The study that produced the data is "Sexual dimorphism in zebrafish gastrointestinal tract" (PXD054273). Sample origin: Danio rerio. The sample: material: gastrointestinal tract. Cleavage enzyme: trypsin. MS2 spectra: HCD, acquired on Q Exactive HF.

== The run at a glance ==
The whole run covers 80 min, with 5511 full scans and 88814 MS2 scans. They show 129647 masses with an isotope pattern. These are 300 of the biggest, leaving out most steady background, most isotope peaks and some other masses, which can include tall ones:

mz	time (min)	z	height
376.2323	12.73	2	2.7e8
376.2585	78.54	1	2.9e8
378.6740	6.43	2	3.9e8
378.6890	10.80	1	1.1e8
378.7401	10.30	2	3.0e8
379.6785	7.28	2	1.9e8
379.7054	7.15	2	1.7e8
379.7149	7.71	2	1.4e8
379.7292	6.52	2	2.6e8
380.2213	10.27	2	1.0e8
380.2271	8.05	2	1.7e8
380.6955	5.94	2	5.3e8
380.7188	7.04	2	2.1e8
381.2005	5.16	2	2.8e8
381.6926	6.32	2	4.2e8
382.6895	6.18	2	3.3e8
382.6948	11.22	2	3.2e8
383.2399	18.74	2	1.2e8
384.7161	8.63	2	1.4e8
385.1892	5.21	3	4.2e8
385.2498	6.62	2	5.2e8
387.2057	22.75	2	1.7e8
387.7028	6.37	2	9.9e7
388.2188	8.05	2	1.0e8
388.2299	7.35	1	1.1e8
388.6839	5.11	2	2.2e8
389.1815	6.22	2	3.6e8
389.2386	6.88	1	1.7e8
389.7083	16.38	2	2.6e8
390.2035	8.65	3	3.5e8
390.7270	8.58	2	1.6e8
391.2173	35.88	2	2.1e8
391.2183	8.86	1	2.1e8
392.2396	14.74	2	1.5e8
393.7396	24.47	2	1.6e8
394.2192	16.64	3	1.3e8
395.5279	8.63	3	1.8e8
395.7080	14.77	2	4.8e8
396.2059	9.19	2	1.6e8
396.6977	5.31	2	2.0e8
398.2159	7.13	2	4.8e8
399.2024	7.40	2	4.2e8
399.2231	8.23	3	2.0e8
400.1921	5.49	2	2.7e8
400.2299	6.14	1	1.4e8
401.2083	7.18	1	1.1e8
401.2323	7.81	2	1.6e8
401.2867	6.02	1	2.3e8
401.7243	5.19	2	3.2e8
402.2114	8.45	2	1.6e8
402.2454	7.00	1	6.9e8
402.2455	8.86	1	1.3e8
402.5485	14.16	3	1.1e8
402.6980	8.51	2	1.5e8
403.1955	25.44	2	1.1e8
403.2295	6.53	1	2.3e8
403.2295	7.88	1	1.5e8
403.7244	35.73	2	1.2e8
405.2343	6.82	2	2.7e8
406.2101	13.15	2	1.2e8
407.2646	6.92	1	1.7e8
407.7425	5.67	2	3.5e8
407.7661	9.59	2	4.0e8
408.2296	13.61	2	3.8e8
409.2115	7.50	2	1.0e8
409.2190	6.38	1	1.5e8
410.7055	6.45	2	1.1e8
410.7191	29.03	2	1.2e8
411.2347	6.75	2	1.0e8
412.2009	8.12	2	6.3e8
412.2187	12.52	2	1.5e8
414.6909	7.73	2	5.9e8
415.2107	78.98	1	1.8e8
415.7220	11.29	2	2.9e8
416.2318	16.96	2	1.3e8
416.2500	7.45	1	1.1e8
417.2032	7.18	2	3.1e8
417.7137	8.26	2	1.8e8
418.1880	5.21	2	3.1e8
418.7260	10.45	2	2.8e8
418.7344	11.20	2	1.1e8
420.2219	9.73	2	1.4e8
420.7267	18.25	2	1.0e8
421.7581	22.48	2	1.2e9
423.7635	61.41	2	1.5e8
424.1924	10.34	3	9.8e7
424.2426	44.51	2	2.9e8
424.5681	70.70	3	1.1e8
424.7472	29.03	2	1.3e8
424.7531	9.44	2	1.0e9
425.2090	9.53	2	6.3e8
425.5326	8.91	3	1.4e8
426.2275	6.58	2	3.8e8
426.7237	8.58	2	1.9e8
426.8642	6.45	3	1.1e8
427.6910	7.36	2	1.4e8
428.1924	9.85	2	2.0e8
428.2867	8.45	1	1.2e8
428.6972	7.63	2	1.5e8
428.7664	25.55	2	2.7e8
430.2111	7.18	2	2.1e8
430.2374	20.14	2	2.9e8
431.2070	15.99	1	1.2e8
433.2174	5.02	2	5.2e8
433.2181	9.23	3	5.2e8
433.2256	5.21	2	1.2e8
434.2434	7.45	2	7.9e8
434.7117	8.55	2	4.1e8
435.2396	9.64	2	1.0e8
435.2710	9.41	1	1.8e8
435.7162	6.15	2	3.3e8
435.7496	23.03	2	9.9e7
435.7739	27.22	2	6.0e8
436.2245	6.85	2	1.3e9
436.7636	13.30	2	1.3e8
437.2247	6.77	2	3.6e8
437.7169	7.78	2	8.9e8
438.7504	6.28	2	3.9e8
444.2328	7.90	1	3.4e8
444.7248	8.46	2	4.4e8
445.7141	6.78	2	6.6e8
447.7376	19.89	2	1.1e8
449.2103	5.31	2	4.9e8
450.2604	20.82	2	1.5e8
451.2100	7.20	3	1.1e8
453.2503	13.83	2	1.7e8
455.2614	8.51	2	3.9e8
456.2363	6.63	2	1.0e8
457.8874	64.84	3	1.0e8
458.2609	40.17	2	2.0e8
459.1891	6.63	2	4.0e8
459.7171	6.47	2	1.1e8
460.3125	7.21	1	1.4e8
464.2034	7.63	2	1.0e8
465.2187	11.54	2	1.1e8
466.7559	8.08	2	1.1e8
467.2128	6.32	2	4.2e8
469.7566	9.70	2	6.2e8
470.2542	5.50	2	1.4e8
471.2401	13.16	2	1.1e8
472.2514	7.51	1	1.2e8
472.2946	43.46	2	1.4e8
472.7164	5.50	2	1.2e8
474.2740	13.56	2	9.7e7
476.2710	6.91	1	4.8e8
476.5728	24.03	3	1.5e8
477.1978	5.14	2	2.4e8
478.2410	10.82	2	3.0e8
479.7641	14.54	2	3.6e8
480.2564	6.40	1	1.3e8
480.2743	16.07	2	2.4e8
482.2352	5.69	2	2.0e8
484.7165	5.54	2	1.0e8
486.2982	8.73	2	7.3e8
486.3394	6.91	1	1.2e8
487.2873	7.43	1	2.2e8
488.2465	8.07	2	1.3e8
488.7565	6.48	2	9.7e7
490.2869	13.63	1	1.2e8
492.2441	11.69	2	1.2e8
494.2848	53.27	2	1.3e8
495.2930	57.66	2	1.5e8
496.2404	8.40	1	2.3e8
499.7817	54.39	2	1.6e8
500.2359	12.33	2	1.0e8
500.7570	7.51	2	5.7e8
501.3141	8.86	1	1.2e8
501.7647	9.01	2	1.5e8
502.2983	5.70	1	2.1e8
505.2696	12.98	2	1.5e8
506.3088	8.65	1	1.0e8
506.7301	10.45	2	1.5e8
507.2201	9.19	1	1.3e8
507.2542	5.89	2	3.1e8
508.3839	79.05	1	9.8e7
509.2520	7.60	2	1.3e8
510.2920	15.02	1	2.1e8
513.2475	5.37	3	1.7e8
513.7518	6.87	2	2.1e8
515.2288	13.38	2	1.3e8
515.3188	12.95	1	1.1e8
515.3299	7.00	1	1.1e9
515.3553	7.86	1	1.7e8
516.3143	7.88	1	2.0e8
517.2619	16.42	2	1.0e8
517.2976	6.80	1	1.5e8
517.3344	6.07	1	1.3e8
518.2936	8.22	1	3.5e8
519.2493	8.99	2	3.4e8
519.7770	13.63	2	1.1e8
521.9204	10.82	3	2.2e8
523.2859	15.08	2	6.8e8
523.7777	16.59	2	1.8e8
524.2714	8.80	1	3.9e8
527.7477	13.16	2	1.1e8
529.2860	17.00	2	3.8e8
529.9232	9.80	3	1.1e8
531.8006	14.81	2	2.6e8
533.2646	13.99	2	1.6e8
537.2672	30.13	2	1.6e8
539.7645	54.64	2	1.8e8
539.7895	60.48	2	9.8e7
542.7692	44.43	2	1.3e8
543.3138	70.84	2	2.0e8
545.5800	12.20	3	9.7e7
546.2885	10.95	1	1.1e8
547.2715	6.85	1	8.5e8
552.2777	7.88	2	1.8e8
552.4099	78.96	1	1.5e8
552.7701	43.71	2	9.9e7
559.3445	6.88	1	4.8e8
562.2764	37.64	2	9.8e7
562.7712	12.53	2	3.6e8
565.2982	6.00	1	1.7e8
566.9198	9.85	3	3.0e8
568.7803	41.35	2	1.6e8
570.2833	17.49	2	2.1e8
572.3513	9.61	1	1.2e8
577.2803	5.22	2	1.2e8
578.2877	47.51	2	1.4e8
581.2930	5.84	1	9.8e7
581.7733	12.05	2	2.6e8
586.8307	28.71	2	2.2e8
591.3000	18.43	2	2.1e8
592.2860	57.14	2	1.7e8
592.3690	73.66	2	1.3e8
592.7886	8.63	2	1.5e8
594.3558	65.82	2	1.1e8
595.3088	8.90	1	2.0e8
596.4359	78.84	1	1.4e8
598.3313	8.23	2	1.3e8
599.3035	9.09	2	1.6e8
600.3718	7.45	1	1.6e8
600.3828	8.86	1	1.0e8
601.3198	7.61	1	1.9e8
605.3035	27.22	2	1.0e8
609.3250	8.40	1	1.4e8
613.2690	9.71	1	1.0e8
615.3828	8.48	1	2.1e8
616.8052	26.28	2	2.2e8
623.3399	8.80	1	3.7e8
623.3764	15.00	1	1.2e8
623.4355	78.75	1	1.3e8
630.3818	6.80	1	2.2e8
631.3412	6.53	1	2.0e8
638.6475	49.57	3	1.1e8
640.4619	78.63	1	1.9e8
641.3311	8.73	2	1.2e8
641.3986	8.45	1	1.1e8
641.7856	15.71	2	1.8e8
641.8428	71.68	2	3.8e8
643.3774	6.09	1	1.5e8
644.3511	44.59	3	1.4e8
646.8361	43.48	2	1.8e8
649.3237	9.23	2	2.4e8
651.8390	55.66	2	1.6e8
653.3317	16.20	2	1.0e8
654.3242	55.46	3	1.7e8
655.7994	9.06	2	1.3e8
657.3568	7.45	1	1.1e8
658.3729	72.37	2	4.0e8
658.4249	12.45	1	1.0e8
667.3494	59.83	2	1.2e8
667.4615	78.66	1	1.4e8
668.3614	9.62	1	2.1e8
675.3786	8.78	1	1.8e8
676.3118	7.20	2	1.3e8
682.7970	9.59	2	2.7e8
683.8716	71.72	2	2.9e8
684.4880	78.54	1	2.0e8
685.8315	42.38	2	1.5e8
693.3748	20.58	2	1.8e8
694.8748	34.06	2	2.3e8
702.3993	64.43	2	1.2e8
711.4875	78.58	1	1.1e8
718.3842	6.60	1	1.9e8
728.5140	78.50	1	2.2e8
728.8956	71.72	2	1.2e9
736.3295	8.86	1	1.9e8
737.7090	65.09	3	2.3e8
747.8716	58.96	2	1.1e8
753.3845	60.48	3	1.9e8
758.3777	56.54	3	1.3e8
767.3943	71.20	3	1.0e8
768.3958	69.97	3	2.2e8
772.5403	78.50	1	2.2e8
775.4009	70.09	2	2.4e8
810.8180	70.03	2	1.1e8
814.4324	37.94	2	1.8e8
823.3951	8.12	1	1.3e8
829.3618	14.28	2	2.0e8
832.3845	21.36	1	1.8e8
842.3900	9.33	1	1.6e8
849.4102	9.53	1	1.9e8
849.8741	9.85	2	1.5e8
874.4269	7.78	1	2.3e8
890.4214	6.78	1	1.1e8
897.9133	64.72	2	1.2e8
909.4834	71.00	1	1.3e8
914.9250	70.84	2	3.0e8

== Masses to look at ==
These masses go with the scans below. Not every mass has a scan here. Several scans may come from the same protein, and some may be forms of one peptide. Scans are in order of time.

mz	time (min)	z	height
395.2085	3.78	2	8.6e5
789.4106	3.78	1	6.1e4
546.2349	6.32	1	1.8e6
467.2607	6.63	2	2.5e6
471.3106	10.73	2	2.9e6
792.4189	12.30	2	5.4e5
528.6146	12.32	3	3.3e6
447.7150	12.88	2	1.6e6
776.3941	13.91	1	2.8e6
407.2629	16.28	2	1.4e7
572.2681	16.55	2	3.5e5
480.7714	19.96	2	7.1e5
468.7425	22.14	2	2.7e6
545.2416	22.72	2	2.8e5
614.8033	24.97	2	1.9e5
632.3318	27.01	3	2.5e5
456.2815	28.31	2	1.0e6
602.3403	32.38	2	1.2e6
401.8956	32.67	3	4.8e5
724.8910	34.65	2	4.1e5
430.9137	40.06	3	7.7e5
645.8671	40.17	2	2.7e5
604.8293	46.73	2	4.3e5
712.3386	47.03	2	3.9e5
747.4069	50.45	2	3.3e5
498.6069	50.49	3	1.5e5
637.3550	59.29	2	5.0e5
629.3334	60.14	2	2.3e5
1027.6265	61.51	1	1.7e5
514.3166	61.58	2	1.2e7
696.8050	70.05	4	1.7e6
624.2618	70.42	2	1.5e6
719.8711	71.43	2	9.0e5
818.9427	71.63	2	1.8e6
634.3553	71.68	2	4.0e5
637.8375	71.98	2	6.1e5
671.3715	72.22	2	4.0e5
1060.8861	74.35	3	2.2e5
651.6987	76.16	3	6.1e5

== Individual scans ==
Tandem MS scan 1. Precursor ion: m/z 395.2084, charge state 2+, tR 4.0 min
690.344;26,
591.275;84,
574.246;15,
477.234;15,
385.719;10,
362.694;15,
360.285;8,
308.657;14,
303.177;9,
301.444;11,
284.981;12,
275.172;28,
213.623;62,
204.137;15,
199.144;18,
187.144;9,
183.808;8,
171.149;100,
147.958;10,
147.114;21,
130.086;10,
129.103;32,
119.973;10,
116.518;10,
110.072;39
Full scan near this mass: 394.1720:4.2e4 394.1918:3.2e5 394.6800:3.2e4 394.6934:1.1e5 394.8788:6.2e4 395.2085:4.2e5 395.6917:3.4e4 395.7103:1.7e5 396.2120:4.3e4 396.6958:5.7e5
Ions assigned:
  147.114 y_1
  204.137 y_2
  275.172 y_3
  477.234 y_5
  591.275 y_6
  690.344 y_7
  199.144 b_2
  129.103 y_1-H2O
  130.086 y_1-NH3
  574.246 y_6-NH3
  171.149 a_2
Peptide call: VVNSDAGK
Reliability: 99%

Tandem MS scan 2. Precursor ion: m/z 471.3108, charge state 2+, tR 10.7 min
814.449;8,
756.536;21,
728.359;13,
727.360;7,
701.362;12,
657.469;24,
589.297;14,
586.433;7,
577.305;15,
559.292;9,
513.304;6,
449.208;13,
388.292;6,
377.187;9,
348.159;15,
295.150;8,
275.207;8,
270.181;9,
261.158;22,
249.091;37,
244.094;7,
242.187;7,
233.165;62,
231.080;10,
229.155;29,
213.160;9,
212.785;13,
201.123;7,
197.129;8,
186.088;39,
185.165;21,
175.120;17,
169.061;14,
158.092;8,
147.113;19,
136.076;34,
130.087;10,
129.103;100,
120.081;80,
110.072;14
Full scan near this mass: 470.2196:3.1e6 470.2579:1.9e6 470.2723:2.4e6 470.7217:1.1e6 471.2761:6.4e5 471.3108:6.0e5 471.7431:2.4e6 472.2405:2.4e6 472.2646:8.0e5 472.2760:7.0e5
Ions assigned:
  147.113 y_1
  275.207 y_2
  388.292 y_3
  586.433 y_5
  657.469 y_6
  756.536 y_7
  186.088 b_2
  129.103 y_1-H2O
  130.087 y_1-NH3
  169.061 b_2-NH3
  158.092 a_2
  270.181 internal VAV
Peptide call: GQVAVVIKK
Reliability: 99%

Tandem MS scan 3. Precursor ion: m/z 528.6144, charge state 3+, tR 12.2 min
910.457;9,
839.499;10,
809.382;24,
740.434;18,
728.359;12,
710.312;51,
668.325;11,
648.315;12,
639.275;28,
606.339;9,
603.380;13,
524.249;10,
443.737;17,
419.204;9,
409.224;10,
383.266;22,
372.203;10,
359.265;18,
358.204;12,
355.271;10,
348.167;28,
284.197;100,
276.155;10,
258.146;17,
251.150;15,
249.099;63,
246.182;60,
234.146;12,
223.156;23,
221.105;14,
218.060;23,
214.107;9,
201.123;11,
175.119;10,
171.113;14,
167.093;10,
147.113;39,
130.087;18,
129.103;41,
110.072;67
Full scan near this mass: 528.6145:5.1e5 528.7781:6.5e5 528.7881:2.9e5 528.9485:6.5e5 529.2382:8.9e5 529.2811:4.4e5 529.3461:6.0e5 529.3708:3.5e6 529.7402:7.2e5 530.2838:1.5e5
Ions assigned:
  147.113 y_1
  234.146 y_2
  728.359 y_6
  251.150 b_2
  606.339 b_5
  372.203 b_6²⁺
  129.103 y_1-H2O
  130.087 y_1-NH3
  223.156 a_2
  110.072 Imm-H
Peptide call: HIIQNHIDEIHSK
Reliability: 99%

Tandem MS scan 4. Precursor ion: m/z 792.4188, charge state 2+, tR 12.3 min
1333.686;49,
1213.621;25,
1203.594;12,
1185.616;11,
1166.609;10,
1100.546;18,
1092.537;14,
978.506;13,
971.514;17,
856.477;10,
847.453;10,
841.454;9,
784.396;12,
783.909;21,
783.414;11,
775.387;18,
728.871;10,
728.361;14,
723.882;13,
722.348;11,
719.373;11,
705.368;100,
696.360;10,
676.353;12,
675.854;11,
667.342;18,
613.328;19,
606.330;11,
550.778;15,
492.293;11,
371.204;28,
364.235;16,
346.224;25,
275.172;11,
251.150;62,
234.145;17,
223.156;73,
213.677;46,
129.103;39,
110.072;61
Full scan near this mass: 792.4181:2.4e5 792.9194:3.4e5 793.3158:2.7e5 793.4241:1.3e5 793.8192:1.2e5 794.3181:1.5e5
The same neutral mass as scan 3, at another charge and at about the same time. The peaks in common include that scan's b_2, b_5, y_2 and y_6.
Ions assigned:
  234.145 y_2
  371.204 y_3
  613.328 y_5
  728.361 y_6
  841.454 y_7
  978.506 y_8
  1092.537 y_9
  1333.686 y_11
  667.342 y_11²⁺
  723.882 y_12²⁺
  251.150 b_2
  364.235 b_3
  492.293 b_4
  606.330 b_5
  856.477 b_7
  971.514 b_8
  1100.546 b_9
  550.778 b_9²⁺
  1213.621 b_10
  675.854 b_11²⁺
  719.373 b_12²⁺
  129.103 y_1-H2O
  1203.594 y_10-NH3
  346.224 b_3-H2O
  223.156 a_2
  783.414 prec-H2O²⁺
  783.909 prec-NH3²⁺
  110.072 Imm-H
  676.353 b_11²⁺ 13C
Peptide call: HIIQNHIDEIHSK
Reliability: 99%

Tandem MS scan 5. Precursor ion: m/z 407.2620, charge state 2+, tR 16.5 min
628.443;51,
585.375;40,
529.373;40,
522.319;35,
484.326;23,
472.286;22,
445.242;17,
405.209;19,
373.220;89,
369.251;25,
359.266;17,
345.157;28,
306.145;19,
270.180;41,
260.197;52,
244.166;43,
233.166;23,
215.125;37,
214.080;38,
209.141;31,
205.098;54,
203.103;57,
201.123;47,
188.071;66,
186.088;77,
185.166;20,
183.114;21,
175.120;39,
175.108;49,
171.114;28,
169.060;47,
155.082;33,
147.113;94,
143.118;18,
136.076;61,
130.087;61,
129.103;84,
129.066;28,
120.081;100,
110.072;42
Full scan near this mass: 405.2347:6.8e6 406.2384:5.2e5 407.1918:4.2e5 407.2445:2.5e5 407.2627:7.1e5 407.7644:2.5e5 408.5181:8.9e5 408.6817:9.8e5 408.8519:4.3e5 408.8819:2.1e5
Relative to scan 2, this peptide measures about 128.10 Da lighter. Recurring here: scan 2's b_2 and y_1. Shifted by that mass: scan 2's y_3 to 260.197 (y_2 here), y_6 to 529.373 (y_5 here), y_7 to 628.443 (y_6 here).
Ions assigned:
  147.113 y_1
  260.197 y_2
  359.266 y_3
  529.373 y_5
  628.443 y_6
  186.088 b_2
  129.103 y_1-H2O
  130.087 y_1-NH3
  169.060 b_2-NH3
  270.180 internal VAV
  369.251 internal VAVV
Peptide call: GQVAVVIK
Reliability: 99%

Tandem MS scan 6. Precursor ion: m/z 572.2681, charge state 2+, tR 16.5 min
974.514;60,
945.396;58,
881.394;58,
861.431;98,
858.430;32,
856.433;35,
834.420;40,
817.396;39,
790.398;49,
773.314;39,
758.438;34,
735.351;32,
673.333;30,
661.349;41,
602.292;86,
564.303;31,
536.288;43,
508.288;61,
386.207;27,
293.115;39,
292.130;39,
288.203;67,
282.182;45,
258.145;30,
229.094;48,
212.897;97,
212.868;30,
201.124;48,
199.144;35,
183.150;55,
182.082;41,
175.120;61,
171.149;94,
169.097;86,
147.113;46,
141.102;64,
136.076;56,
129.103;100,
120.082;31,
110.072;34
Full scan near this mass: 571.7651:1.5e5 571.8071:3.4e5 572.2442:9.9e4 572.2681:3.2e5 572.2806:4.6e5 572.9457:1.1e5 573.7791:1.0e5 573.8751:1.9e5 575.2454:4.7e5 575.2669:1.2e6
Ions assigned:
  175.120 y_1
  773.314 y_6
  945.396 y_8
  199.144 b_2
  881.394 y_8-CH4SO
  282.182 b_3-H2O
  171.149 a_2
  120.082 Imm-F
Peptide call: VVTAGM(+15.99)SFC(+57.02)R
Reliability: 60%

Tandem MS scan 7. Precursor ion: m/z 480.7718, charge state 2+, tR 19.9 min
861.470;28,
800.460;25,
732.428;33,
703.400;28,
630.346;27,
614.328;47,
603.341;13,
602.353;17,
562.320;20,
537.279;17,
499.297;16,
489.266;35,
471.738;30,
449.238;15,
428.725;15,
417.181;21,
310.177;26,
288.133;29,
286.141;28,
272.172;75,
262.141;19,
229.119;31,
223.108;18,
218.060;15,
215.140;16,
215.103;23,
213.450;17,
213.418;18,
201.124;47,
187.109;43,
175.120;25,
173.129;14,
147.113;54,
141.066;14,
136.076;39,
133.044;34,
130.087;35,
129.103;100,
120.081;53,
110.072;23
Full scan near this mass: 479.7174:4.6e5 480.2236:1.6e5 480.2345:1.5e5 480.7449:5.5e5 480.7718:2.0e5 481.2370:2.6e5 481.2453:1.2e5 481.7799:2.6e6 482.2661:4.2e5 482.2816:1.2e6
Ions assigned:
  147.113 y_1
  449.238 y_5
  562.320 y_6
  732.428 y_8
  861.470 y_9
  229.119 b_2
  286.141 b_3
  129.103 y_1-H2O
  130.087 y_1-NH3
  187.109 y_2-NH3
  201.124 a_2
Peptide call: VEGILGSTGK
Reliability: 99%

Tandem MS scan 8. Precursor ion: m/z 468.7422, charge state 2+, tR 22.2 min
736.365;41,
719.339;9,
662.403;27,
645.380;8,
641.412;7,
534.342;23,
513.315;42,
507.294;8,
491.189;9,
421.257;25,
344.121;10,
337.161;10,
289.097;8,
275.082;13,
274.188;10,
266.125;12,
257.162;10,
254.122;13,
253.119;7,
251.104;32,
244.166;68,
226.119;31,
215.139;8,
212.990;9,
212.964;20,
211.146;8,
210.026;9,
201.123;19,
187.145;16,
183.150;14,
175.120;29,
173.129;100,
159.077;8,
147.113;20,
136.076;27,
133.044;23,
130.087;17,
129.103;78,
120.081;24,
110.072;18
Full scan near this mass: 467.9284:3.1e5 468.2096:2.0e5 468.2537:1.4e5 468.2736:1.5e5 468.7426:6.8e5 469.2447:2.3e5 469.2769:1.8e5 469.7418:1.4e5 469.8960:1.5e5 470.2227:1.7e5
Ions assigned:
  175.120 y_1
  274.188 y_2
  421.257 y_3
  534.342 y_4
  662.403 y_5
  275.082 b_3
  257.162 y_2-NH3
  645.380 y_5-NH3
  120.081 Imm-F
  133.044 Imm-C(cam)
Peptide call: GGC(+57.02)QIFVR
Reliability: 90%

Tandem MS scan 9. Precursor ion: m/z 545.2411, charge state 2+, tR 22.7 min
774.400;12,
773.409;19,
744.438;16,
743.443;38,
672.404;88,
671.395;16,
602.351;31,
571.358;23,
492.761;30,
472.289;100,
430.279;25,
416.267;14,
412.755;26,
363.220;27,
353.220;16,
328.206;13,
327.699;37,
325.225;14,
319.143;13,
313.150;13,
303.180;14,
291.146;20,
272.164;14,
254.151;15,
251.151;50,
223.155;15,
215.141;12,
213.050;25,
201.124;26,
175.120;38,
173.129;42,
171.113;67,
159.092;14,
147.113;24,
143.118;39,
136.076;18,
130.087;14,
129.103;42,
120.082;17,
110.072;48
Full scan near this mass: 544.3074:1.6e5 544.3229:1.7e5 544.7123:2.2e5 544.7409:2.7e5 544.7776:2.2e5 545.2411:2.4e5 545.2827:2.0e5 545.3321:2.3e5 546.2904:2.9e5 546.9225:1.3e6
Ions assigned: nothing assigned
Peptide call: no peptide assigned

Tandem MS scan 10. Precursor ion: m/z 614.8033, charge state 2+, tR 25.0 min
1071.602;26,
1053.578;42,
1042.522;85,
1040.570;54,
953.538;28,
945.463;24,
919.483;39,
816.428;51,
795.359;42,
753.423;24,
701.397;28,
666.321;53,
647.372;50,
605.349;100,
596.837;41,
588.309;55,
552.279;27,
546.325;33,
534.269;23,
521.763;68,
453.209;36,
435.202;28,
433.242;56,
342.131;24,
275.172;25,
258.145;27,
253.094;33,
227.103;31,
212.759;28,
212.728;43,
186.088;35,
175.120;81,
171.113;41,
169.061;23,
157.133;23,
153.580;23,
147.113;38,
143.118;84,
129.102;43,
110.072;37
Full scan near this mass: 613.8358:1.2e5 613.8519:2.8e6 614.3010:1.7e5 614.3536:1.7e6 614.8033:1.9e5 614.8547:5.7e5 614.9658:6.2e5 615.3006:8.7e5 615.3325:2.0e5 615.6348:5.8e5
Ions assigned:
  175.120 y_1
  588.309 y_5
  701.397 y_6
  816.428 y_7
  945.463 y_8
  1042.522 y_9
  521.763 y_9²⁺
  186.088 b_2
  169.061 b_2-NH3
  342.131 internal PED
Peptide call: GQPEDIGDQIR picked at isotope +1
Reliability: 99%

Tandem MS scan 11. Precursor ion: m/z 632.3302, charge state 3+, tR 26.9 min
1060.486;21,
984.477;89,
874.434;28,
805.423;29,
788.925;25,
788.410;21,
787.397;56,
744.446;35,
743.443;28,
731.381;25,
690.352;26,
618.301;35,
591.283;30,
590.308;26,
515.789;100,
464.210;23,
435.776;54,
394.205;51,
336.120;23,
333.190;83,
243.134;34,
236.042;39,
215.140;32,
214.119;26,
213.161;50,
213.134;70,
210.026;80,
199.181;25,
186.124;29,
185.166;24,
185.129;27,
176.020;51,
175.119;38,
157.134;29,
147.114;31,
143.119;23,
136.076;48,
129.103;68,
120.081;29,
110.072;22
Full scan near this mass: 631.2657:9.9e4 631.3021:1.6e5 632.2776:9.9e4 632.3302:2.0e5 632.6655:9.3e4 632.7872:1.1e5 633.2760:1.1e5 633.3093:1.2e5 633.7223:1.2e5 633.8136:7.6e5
Ions assigned: nothing assigned
Peptide call: unidentified

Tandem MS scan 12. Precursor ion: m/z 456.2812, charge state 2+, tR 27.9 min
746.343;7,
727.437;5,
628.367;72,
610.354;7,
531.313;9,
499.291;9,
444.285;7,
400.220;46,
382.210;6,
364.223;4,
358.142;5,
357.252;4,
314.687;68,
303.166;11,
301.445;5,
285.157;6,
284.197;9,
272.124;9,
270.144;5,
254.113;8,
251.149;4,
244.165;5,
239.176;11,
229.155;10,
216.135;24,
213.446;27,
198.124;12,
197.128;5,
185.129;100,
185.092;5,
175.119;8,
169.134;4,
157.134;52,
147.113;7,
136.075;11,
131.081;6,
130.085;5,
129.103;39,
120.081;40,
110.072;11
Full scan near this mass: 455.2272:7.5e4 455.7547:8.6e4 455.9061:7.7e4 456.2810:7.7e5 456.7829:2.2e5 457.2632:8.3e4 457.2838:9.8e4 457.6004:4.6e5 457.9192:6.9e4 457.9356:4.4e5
Ions assigned:
  229.155 y_2
  357.252 y_3
  444.285 y_4
  531.313 y_5
  628.367 y_6
  314.687 y_6²⁺
  727.437 y_7
  364.223 y_7²⁺
  185.129 b_2
  284.197 b_3
  610.354 y_6-H2O
  157.134 a_2
  169.134 internal VP-CO
  185.092 internal PS
  197.128 internal VP
  198.124 internal SK-H2O
  216.135 internal SK
  254.113 internal PSS-H2O
  272.124 internal PSS
  285.157 internal SSK-H2O
  303.166 internal SSK
  400.220 internal PSSK
Peptide call: ALVPSSKPL
Reliability: 95%

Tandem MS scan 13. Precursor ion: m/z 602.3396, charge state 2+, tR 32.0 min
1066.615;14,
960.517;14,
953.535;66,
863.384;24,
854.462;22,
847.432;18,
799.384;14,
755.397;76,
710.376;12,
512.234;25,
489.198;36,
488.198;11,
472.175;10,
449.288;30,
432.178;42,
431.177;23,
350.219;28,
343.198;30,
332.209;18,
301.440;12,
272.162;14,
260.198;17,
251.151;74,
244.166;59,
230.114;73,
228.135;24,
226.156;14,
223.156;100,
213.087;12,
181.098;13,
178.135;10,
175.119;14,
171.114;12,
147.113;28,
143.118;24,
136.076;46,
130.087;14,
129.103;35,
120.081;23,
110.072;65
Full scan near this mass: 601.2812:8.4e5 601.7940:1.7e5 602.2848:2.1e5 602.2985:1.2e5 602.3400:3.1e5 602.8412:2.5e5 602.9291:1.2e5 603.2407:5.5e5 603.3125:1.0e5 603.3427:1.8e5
Ions assigned:
  147.113 y_1
  244.166 y_2
  755.397 y_7
  854.462 y_8
  953.535 y_9
  1066.615 y_10
  251.151 b_2
  350.219 b_3
  449.288 b_4
  847.432 b_8
  960.517 b_9
  129.103 y_1-H2O
  130.087 y_1-NH3
  226.156 y_2-H2O
  332.209 b_3-H2O
  223.156 a_2
  512.234 internal PGDEL
  110.072 Imm-H
Peptide call: HIVVPGDELPK
Reliability: 99%

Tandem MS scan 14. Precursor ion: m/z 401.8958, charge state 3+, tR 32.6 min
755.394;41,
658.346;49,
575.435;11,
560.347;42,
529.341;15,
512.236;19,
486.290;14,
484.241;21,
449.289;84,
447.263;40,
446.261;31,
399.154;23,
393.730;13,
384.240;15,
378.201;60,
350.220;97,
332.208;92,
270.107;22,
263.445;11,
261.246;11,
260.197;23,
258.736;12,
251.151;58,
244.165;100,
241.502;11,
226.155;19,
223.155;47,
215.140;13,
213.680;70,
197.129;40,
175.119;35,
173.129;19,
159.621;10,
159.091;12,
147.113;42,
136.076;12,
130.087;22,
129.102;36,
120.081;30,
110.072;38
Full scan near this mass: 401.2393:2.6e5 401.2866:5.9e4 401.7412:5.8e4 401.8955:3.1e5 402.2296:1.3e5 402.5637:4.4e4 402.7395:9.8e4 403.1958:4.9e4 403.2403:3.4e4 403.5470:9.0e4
Same neutral mass as scan 13, at another charge. The peaks in common include scan 13's b_2, b_3, b_4, y_1, y_2 and y_7.
Ions assigned:
  147.113 y_1
  244.165 y_2
  486.290 y_4
  658.346 y_6
  755.394 y_7
  378.201 y_7²⁺
  251.151 b_2
  350.220 b_3
  449.289 b_4
  129.102 y_1-H2O
  130.087 y_1-NH3
  226.155 y_2-H2O
  332.208 b_3-H2O
  223.155 a_2
  197.129 internal VP
  270.107 internal PGD
  399.154 internal PGDE
  512.236 internal PGDEL
  110.072 Imm-H
Peptide call: HIVVPGDELPK
Reliability: 99%

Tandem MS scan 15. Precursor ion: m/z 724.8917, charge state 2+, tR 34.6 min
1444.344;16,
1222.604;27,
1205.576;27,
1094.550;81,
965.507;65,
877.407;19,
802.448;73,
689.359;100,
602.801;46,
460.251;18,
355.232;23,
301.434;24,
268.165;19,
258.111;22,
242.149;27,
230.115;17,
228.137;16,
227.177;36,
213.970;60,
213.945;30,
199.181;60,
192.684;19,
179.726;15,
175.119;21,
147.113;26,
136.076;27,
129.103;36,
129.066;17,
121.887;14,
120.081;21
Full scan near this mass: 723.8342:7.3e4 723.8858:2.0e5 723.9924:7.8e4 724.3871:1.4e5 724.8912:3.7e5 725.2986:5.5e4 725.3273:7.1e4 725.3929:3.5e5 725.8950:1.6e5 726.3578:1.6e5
Ions assigned:
  147.113 y_1
  460.251 y_4
  689.359 y_6
  802.448 y_7
  965.507 y_8
  1094.550 y_9
  1222.604 y_10
  227.177 b_2
  355.232 b_3
  129.103 y_1-H2O
  1205.576 y_10-NH3
  602.801 y_10-H2O²⁺
  199.181 a_2
  230.115 internal TQ
  242.149 internal LQ
  258.111 internal QE
  136.076 Imm-Y
Peptide call: ILQEYITQQGQK
Reliability: 99%

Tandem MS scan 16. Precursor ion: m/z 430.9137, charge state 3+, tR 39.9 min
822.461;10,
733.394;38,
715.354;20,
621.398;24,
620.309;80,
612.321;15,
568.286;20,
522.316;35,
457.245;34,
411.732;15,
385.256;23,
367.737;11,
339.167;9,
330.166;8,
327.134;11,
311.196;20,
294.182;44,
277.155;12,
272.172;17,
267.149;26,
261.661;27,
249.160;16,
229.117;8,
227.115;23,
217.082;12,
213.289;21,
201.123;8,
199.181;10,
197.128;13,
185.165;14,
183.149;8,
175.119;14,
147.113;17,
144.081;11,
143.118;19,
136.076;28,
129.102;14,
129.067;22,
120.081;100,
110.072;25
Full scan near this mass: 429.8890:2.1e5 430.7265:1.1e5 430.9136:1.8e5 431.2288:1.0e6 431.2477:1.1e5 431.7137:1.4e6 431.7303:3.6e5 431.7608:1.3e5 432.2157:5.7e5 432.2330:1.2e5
Ions assigned:
  175.119 y_1
  612.321 y_5
  822.461 y_7
  411.732 y_7²⁺
  339.167 b_3-NH3
  110.072 Imm-H
Peptide call: QLNLPLNVHSR
Reliability: 90%

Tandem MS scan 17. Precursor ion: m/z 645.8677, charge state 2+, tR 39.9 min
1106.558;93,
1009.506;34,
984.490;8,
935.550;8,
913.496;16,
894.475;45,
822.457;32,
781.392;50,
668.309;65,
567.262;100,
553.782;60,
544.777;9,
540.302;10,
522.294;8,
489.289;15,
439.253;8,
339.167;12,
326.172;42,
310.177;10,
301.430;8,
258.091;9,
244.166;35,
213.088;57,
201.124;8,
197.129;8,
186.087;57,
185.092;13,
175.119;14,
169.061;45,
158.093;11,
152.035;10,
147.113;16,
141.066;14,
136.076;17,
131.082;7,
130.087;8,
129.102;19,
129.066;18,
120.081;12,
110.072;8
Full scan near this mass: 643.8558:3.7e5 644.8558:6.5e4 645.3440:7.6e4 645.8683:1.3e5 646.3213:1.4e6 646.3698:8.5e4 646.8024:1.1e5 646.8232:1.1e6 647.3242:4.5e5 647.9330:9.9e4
Ions assigned:
  175.119 y_1
  822.457 y_7
  935.550 y_8
  158.093 y_1-NH3
  339.167 b_3-NH3
  110.072 Imm-H
Peptide call: QLNLPLNVHSR
Reliability: 90%
Likely also present: GQPDLLTPC(+57.02)YK (2+, m/z 646.32): y_1 147.113, b_2 186.087, y_2 310.177, y_4 567.262, y_5 668.309, y_6 781.392, y_7 894.475, y_8 1009.506, y_9 1106.558

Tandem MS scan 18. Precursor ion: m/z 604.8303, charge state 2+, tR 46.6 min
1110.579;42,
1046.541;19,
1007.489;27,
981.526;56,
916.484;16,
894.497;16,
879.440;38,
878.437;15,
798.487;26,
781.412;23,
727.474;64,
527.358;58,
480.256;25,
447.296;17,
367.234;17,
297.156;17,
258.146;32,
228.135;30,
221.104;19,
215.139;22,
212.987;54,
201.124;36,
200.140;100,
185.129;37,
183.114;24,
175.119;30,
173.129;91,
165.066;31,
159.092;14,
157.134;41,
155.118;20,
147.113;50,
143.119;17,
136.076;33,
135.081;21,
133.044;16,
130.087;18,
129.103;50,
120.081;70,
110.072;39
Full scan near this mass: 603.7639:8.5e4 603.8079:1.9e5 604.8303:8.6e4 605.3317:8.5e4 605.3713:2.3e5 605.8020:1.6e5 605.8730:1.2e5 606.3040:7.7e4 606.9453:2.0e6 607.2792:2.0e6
Ions assigned:
  147.113 y_1
  781.412 y_7
  894.497 y_8
  981.526 y_9
  228.135 b_2
  878.437 b_8
  129.103 y_1-H2O
  130.087 y_1-NH3
  201.124 y_2-NH3
  297.156 b_3-H2O
  200.140 a_2
  136.076 Imm-Y
Peptide call: NISISAEYIAK
Reliability: 95%

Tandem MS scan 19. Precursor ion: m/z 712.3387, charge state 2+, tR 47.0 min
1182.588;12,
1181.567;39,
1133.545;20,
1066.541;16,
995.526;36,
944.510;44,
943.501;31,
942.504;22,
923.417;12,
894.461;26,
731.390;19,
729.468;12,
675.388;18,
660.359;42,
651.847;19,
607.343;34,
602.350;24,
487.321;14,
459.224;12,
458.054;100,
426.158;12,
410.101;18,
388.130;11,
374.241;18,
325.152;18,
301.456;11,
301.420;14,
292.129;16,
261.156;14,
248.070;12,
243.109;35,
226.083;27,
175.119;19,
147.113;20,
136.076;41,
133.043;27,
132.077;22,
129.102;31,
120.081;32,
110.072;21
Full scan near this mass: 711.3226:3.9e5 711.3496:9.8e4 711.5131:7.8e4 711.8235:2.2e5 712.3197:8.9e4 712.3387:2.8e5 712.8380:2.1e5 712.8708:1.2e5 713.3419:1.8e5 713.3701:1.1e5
Ions assigned:
  147.113 y_1
  261.156 y_2
  374.241 y_3
  487.321 y_4
  602.350 y_5
  731.390 y_6
  894.461 y_7
  1066.541 y_9
  1181.567 y_10
  243.109 b_2
  129.102 y_1-H2O
  226.083 b_2-NH3
  136.076 Imm-Y
Peptide call: NQDATYEDLLNK
Reliability: 99%

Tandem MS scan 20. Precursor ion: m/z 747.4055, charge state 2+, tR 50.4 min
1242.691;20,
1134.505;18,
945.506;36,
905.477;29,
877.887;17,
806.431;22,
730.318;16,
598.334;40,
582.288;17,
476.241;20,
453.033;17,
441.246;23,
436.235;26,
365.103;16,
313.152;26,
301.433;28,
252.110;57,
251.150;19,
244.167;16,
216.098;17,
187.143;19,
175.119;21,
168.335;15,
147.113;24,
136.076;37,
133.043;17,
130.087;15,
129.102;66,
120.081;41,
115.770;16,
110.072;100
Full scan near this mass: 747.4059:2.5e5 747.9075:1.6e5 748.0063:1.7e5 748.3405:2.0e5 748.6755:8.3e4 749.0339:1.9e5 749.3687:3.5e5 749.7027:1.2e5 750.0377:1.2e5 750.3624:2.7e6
Ions assigned:
  147.113 y_1
  476.241 y_4
  945.506 y_8
  1242.691 y_11
  252.110 b_2
  436.235 b_4
  806.431 b_7
  905.477 b_8
  129.102 y_1-H2O
  130.087 y_1-NH3
  216.098 internal QS
  110.072 Imm-H
Peptide call: HNALIQEVINQSK
Reliability: 90%

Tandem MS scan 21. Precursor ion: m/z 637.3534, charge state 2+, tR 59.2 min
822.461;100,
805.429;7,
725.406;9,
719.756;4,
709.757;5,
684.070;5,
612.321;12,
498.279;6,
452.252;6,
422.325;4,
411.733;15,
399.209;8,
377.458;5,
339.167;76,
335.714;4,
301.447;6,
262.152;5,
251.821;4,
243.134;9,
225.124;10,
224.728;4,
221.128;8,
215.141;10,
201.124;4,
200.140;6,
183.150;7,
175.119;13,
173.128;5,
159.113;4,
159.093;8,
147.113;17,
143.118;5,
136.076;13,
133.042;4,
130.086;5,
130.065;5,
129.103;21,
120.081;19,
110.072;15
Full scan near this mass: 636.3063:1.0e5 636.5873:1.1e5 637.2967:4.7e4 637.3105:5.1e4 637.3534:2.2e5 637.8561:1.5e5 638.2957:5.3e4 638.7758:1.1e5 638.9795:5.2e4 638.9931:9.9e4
Compared with scan 16, this peptide measures about 17.03 Da lighter. Recurring here: that scan's y_1, y_5, y_7 and y_7²⁺.
Ions assigned:
  175.119 y_1
  262.152 y_2
  399.209 y_3
  498.279 y_4
  612.321 y_5
  725.406 y_6
  822.461 y_7
  411.733 y_7²⁺
  225.124 b_2
  339.167 b_3
  452.252 b_4
  805.429 y_7-NH3
  110.072 Imm-H
Peptide call: (-17.03)-QLNLPLNVHSR
Reliability: 99%

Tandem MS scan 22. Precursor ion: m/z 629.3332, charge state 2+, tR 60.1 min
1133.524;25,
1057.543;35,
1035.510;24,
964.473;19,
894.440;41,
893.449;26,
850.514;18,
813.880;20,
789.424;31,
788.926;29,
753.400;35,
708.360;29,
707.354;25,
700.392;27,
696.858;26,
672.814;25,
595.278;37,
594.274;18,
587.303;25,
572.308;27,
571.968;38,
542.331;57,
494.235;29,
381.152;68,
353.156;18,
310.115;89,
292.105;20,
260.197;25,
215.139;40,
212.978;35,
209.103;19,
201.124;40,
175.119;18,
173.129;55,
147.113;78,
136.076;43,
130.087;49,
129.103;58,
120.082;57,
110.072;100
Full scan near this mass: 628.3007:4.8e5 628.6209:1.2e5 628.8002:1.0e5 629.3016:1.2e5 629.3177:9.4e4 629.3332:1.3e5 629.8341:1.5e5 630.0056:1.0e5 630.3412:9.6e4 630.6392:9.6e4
Ions assigned:
  175.119 y_1
  587.303 y_5
  700.392 y_6
  1057.543 y_9
  201.124 b_2
  173.129 a_2
  110.072 Imm-H
  120.082 Imm-F
Peptide call: TVEEVIAHFGR
Reliability: 90%

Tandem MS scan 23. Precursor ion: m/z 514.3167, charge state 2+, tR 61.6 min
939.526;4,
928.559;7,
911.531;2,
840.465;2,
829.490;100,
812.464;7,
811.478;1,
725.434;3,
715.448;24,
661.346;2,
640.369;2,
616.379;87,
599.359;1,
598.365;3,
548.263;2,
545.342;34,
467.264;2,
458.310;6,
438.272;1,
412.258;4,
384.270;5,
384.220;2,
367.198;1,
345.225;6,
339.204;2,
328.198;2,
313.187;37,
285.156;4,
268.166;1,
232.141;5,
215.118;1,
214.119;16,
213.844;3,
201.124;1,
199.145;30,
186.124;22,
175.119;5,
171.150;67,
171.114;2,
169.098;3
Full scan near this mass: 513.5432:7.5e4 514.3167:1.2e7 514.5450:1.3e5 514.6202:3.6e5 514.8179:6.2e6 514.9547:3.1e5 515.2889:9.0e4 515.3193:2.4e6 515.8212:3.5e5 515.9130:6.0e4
Ions assigned:
  175.119 y_1
  232.141 y_2
  345.225 y_3
  458.310 y_4
  545.342 y_5
  616.379 y_6
  715.448 y_7
  829.490 y_8
  928.559 y_9
  199.145 b_2
  313.187 b_3
  412.258 b_4
  328.198 y_3-NH3
  598.365 y_6-H2O
  811.478 y_8-H2O
  812.464 y_8-NH3
  911.531 y_9-NH3
  171.150 a_2
  171.114 internal VA
  186.124 internal VN-CO
  201.124 internal SI
  214.119 internal VN
  285.156 internal NVA
Peptide call: VVNVASILGR
Reliability: 99%

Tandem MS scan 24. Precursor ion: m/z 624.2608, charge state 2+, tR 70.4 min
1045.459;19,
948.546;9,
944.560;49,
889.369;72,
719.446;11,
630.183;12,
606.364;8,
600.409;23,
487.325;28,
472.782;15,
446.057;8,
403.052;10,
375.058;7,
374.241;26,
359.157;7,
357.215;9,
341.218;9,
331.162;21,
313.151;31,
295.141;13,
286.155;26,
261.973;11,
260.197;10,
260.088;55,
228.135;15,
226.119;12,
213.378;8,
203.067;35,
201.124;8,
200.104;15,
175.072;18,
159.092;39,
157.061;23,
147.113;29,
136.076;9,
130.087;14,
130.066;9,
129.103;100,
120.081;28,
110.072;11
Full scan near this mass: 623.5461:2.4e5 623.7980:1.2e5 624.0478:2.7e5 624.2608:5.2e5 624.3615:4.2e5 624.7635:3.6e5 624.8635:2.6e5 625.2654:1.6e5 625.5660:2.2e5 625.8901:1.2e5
Ions assigned: nothing assigned
Peptide call: unidentified

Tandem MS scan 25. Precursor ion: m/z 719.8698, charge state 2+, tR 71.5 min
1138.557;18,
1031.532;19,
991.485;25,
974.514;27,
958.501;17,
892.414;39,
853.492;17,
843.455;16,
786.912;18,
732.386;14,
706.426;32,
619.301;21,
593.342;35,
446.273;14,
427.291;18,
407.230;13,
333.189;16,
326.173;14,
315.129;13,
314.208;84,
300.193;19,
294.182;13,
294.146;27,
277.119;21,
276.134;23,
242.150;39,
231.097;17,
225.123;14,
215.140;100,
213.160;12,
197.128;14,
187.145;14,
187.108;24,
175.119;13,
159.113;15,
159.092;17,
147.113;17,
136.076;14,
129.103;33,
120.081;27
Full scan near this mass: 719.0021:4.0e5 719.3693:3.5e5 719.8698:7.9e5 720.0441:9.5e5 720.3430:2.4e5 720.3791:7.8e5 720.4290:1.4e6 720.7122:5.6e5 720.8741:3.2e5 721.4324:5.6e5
Ions assigned:
  175.119 y_1
  333.189 y_3
  446.273 y_4
  593.342 y_5
  706.426 y_6
  853.492 y_7
  120.081 Imm-F
Peptide call: LDENNFLFITGR
Reliability: 98%
Likely also present: SVLFVC(+57.02)LGNIC(+57.02)R (2+, m/z 719.37): b_2 187.108, b_3 300.193, y_5 619.301, y_6 732.386, y_7 892.414, y_8 991.485, y_9 1138.557

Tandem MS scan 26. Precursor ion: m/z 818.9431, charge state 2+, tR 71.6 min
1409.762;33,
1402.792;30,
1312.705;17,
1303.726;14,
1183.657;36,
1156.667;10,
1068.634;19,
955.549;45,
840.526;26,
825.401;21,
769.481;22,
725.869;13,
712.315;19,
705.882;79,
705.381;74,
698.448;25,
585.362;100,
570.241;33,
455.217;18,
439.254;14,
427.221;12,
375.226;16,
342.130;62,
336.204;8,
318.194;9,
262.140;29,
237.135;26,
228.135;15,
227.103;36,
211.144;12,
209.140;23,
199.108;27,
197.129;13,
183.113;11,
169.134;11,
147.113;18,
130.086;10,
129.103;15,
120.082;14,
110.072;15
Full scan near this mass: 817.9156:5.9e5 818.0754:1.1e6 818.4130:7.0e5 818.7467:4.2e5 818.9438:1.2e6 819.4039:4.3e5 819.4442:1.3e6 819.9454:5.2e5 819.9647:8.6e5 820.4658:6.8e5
Ions assigned:
  147.113 y_1
  262.140 y_2
  375.226 y_3
  585.362 y_5
  698.448 y_6
  769.481 y_7
  840.526 y_8
  955.549 y_9
  1068.634 y_10
  1183.657 y_11
  1312.705 y_12
  1409.762 y_13
  705.381 y_13²⁺
  228.135 b_3
  129.103 y_1-H2O
  130.086 y_1-NH3
  169.134 internal VP-CO
  197.129 internal VP
  199.108 internal PE-CO
  211.144 internal LP
  227.103 internal PE
  342.130 internal PED
  439.254 internal PLID
  455.217 internal PEDL
  570.241 internal PEDLD
  705.882 y_13²⁺ 13C
Peptide call: GAVPEDLDAALPLIDK
Reliability: 99%

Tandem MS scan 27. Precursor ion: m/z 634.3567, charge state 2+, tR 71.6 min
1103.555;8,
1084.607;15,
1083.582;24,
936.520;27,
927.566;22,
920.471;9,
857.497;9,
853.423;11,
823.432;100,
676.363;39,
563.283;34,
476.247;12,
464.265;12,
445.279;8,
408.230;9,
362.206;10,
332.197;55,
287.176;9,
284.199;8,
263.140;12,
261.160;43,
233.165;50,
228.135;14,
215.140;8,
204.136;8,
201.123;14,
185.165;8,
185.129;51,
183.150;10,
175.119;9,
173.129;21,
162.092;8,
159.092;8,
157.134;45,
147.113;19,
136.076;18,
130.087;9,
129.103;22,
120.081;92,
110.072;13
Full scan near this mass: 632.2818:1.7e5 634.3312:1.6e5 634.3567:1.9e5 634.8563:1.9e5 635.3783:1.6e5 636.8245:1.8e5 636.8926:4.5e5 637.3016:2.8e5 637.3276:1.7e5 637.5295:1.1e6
Ions assigned:
  147.113 y_1
  204.136 y_2
  261.160 y_3
  362.206 y_4
  476.247 y_5
  563.283 y_6
  676.363 y_7
  823.432 y_8
  936.520 y_9
  1083.582 y_10
  185.129 b_2
  332.197 b_3
  445.279 b_4
  129.103 y_1-H2O
  130.087 y_1-NH3
  157.134 a_2
  173.129 internal LS-CO
  201.123 internal LS
  408.230 internal FIF
  120.081 Imm-F
Peptide call: AIFIFLSNTGGK
Reliability: 99%

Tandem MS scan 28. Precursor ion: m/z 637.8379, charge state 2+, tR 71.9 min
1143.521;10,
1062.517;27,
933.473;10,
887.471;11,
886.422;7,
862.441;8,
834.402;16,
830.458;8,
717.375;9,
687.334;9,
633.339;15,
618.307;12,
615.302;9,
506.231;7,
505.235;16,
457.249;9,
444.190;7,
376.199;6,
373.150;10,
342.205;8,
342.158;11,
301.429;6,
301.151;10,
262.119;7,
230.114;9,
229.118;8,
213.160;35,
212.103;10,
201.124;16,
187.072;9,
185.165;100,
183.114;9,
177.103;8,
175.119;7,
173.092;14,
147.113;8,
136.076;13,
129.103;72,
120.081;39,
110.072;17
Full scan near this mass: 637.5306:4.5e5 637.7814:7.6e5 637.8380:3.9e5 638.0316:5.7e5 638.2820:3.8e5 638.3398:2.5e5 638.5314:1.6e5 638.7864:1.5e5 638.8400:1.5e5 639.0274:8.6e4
Ions assigned:
  147.113 y_1
  457.249 y_3
  687.334 y_5
  834.402 y_6
  933.473 y_7
  1062.517 y_8
  213.160 b_2
  342.205 b_3
  129.103 y_1-H2O
  185.165 a_2
  201.124 internal VE-CO
  229.118 internal VE
  120.081 Imm-F
  136.076 Imm-Y
Peptide call: LVEVFTEYFK
Reliability: 99%

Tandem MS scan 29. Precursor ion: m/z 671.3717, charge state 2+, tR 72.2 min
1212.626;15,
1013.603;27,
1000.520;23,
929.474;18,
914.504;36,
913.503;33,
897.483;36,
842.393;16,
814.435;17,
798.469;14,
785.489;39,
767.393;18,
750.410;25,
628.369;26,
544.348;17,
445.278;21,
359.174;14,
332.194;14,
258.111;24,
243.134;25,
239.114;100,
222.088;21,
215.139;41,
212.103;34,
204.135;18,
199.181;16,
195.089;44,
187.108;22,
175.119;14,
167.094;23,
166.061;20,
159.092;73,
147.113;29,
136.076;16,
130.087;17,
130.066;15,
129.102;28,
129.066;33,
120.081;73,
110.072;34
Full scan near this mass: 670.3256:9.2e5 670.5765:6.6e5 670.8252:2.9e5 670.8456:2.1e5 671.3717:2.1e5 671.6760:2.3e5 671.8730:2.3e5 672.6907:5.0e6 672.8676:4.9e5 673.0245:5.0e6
Ions assigned:
  147.113 y_1
  204.135 y_2
  332.194 y_3
  445.278 y_4
  544.348 y_5
  785.489 y_7
  1013.603 y_9
  129.066 b_2
  258.111 b_3
  129.102 y_1-H2O
  130.087 y_1-NH3
  187.108 y_2-NH3
Peptide call: GAEADILQVLQGK
Reliability: 99%

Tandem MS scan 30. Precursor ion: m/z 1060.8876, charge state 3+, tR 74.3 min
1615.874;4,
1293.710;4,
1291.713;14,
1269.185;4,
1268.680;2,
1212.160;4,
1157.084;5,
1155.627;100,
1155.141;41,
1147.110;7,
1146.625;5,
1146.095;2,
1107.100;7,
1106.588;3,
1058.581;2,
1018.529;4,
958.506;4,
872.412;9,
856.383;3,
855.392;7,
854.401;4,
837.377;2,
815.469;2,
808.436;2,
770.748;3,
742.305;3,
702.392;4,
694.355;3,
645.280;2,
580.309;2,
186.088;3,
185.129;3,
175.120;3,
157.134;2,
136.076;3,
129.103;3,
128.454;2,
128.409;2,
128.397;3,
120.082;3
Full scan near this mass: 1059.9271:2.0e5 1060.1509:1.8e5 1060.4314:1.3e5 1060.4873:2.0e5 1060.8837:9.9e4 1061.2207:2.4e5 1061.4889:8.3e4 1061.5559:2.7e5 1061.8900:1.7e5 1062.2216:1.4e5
Ions assigned:
  175.120 y_1
  702.392 y_7
  815.469 y_8
  1291.713 y_12
  1615.874 y_15
  808.436 y_15²⁺
  1106.588 y_21²⁺
  1155.141 y_22²⁺
  1268.680 y_24²⁺
  186.088 b_2
  645.280 b_7
  872.412 b_9
  1146.095 y_22-H2O²⁺
  1146.625 y_22-NH3²⁺
  742.305 b_8-NH3
  854.401 b_9-H2O
  855.392 b_9-NH3
  580.309 internal PPSIAN
  1269.185 y_24²⁺ 13C
Peptide call: GQDSSGINIPPSIANNPNIPHEIISALQAGR
Reliability: 90%

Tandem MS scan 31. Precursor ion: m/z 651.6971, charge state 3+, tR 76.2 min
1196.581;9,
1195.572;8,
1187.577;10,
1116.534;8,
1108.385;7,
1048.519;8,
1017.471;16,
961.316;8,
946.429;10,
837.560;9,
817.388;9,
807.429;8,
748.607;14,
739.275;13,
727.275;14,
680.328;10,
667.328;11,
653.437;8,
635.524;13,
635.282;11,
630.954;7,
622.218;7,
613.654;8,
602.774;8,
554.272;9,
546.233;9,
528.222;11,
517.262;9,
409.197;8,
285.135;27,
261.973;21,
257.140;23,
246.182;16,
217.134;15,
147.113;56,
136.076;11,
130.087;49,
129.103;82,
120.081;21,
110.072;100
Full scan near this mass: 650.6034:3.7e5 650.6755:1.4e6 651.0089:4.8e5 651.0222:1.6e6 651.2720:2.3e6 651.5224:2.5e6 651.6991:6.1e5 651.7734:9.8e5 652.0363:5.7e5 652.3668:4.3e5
Ions assigned:
  147.113 y_1
  680.328 y_6
  817.388 y_7
  409.197 y_7²⁺
  946.429 y_8
  1017.471 y_9
  1116.534 y_10
  1187.577 y_11
  653.437 b_7
  837.560 b_9
  129.103 y_1-H2O
  130.087 y_1-NH3
  110.072 Imm-H
  120.081 Imm-F
Peptide call: KAGLVALLAVAEHAGEFEK
Reliability: 90%

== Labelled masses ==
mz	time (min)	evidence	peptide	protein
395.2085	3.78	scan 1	VVNSDAGK	TatD DNase domain containing 3-like isoform X1 (A0A8M2B4Y9)
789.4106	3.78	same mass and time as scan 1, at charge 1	VVNSDAGK	TatD DNase domain containing 3-like isoform X1 (A0A8M2B4Y9)
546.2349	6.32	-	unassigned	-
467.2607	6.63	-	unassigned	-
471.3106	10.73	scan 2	GQVAVVIKK	slc34a2b
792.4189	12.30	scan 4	HIIQNHIDEIHSK	mxh
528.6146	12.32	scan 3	HIIQNHIDEIHSK	mxh
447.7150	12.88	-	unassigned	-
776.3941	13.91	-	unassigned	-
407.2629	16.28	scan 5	GQVAVVIK	slc34a2b
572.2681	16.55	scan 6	VVTAGM(+15.99)SFC(+57.02)R (uncertain)	slc34a2b, if the peptide is right
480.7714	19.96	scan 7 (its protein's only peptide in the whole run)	VEGILGSTGK	gm2a (rests on one peptide)
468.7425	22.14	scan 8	GGC(+57.02)QIFVR	myef2
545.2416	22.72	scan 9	unassigned	-
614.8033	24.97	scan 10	GQPEDIGDQIR picked at isotope +1	mxh
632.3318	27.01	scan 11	unassigned	-
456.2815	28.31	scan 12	ALVPSSKPL	rdh1
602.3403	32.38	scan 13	HIVVPGDELPK	psmb12
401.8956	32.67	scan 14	HIVVPGDELPK	psmb12
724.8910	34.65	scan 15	ILQEYITQQGQK	ap1m2
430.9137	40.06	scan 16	QLNLPLNVHSR	TatD DNase domain containing 3-like isoform X1 (A0A8M2B4Y9)
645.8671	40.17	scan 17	QLNLPLNVHSR	TatD DNase domain containing 3-like isoform X1 (A0A8M2B4Y9)
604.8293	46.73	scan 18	NISISAEYIAK	TatD DNase domain containing 3-like isoform X1 (A0A8M2B4Y9)
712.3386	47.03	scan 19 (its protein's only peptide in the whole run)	NQDATYEDLLNK	dnmt1 (rests on one peptide)
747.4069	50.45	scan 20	HNALIQEVINQSK	cul2
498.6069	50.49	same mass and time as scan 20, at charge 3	HNALIQEVINQSK	cul2
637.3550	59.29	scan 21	(-17.03)-QLNLPLNVHSR	TatD DNase domain containing 3-like isoform X1 (A0A8M2B4Y9)
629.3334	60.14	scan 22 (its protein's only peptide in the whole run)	TVEEVIAHFGR	Uncharacterized protein LOC449555 (Q642M8) (rests on one peptide)
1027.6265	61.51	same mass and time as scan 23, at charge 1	VVNVASILGR	rdh1
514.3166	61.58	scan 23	VVNVASILGR	rdh1
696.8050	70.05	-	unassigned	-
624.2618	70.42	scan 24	unassigned	-
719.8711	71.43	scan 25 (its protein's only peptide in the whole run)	LDENNFLFITGR	acsbg2 (rests on one peptide)
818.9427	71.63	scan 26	GAVPEDLDAALPLIDK	TatD DNase domain containing 3-like isoform X1 (A0A8M2B4Y9)
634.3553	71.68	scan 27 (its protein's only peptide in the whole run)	AIFIFLSNTGGK	tor1l3 (rests on one peptide)
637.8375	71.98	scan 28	LVEVFTEYFK	ap1m2
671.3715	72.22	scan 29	GAEADILQVLQGK	mxh
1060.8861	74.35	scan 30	GQDSSGINIPPSIANNPNIPHEIISALQAGR	myef2
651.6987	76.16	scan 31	KAGLVALLAVAEHAGEFEK	TatD DNase domain containing 3-like isoform X1 (A0A8M2B4Y9)

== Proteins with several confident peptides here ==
- Scans 1, 16, 17, 18, 21, 26 and 31: 5 peptides of TatD DNase domain containing 3-like isoform X1 (LOC571912, A0A8M2B4Y9). These scans cover residues 29-47, 76-91, 110-117, 133-143 and 228-238 of its 268 residues.
- Scans 2 and 5: 2 peptides of Sodium-dependent phosphate transport protein 2B (slc34a2b, Q9DDS6). These scans cover residues 374-382 of its 642 residues. Scan 6 may belong here too.
- Scans 3, 4, 10 and 29: 3 peptides of Interferon-induced GTP-binding protein Mx isoform X1 (mxh, A0AB32TL74). These scans cover residues 172-182, 238-250 and 480-492 of its 643 residues.
- Scans 8 and 30: 2 peptides of Myelin expression factor 2 (myef2, Q32PS6). These scans cover residues 179-209 and 478-485 of its 557 residues.
- Scans 12 and 23: 2 peptides of Retinol dehydrogenase 1 (rdh1, A0A286Y8B5). These scans cover residues 169-178 and 319-327 of its 327 residues.
- Scans 15 and 28: 2 peptides of AP-1 complex subunit mu-2 (ap1m2, F1R3L9). These scans cover residues 87-96 and 130-141 of its 424 residues.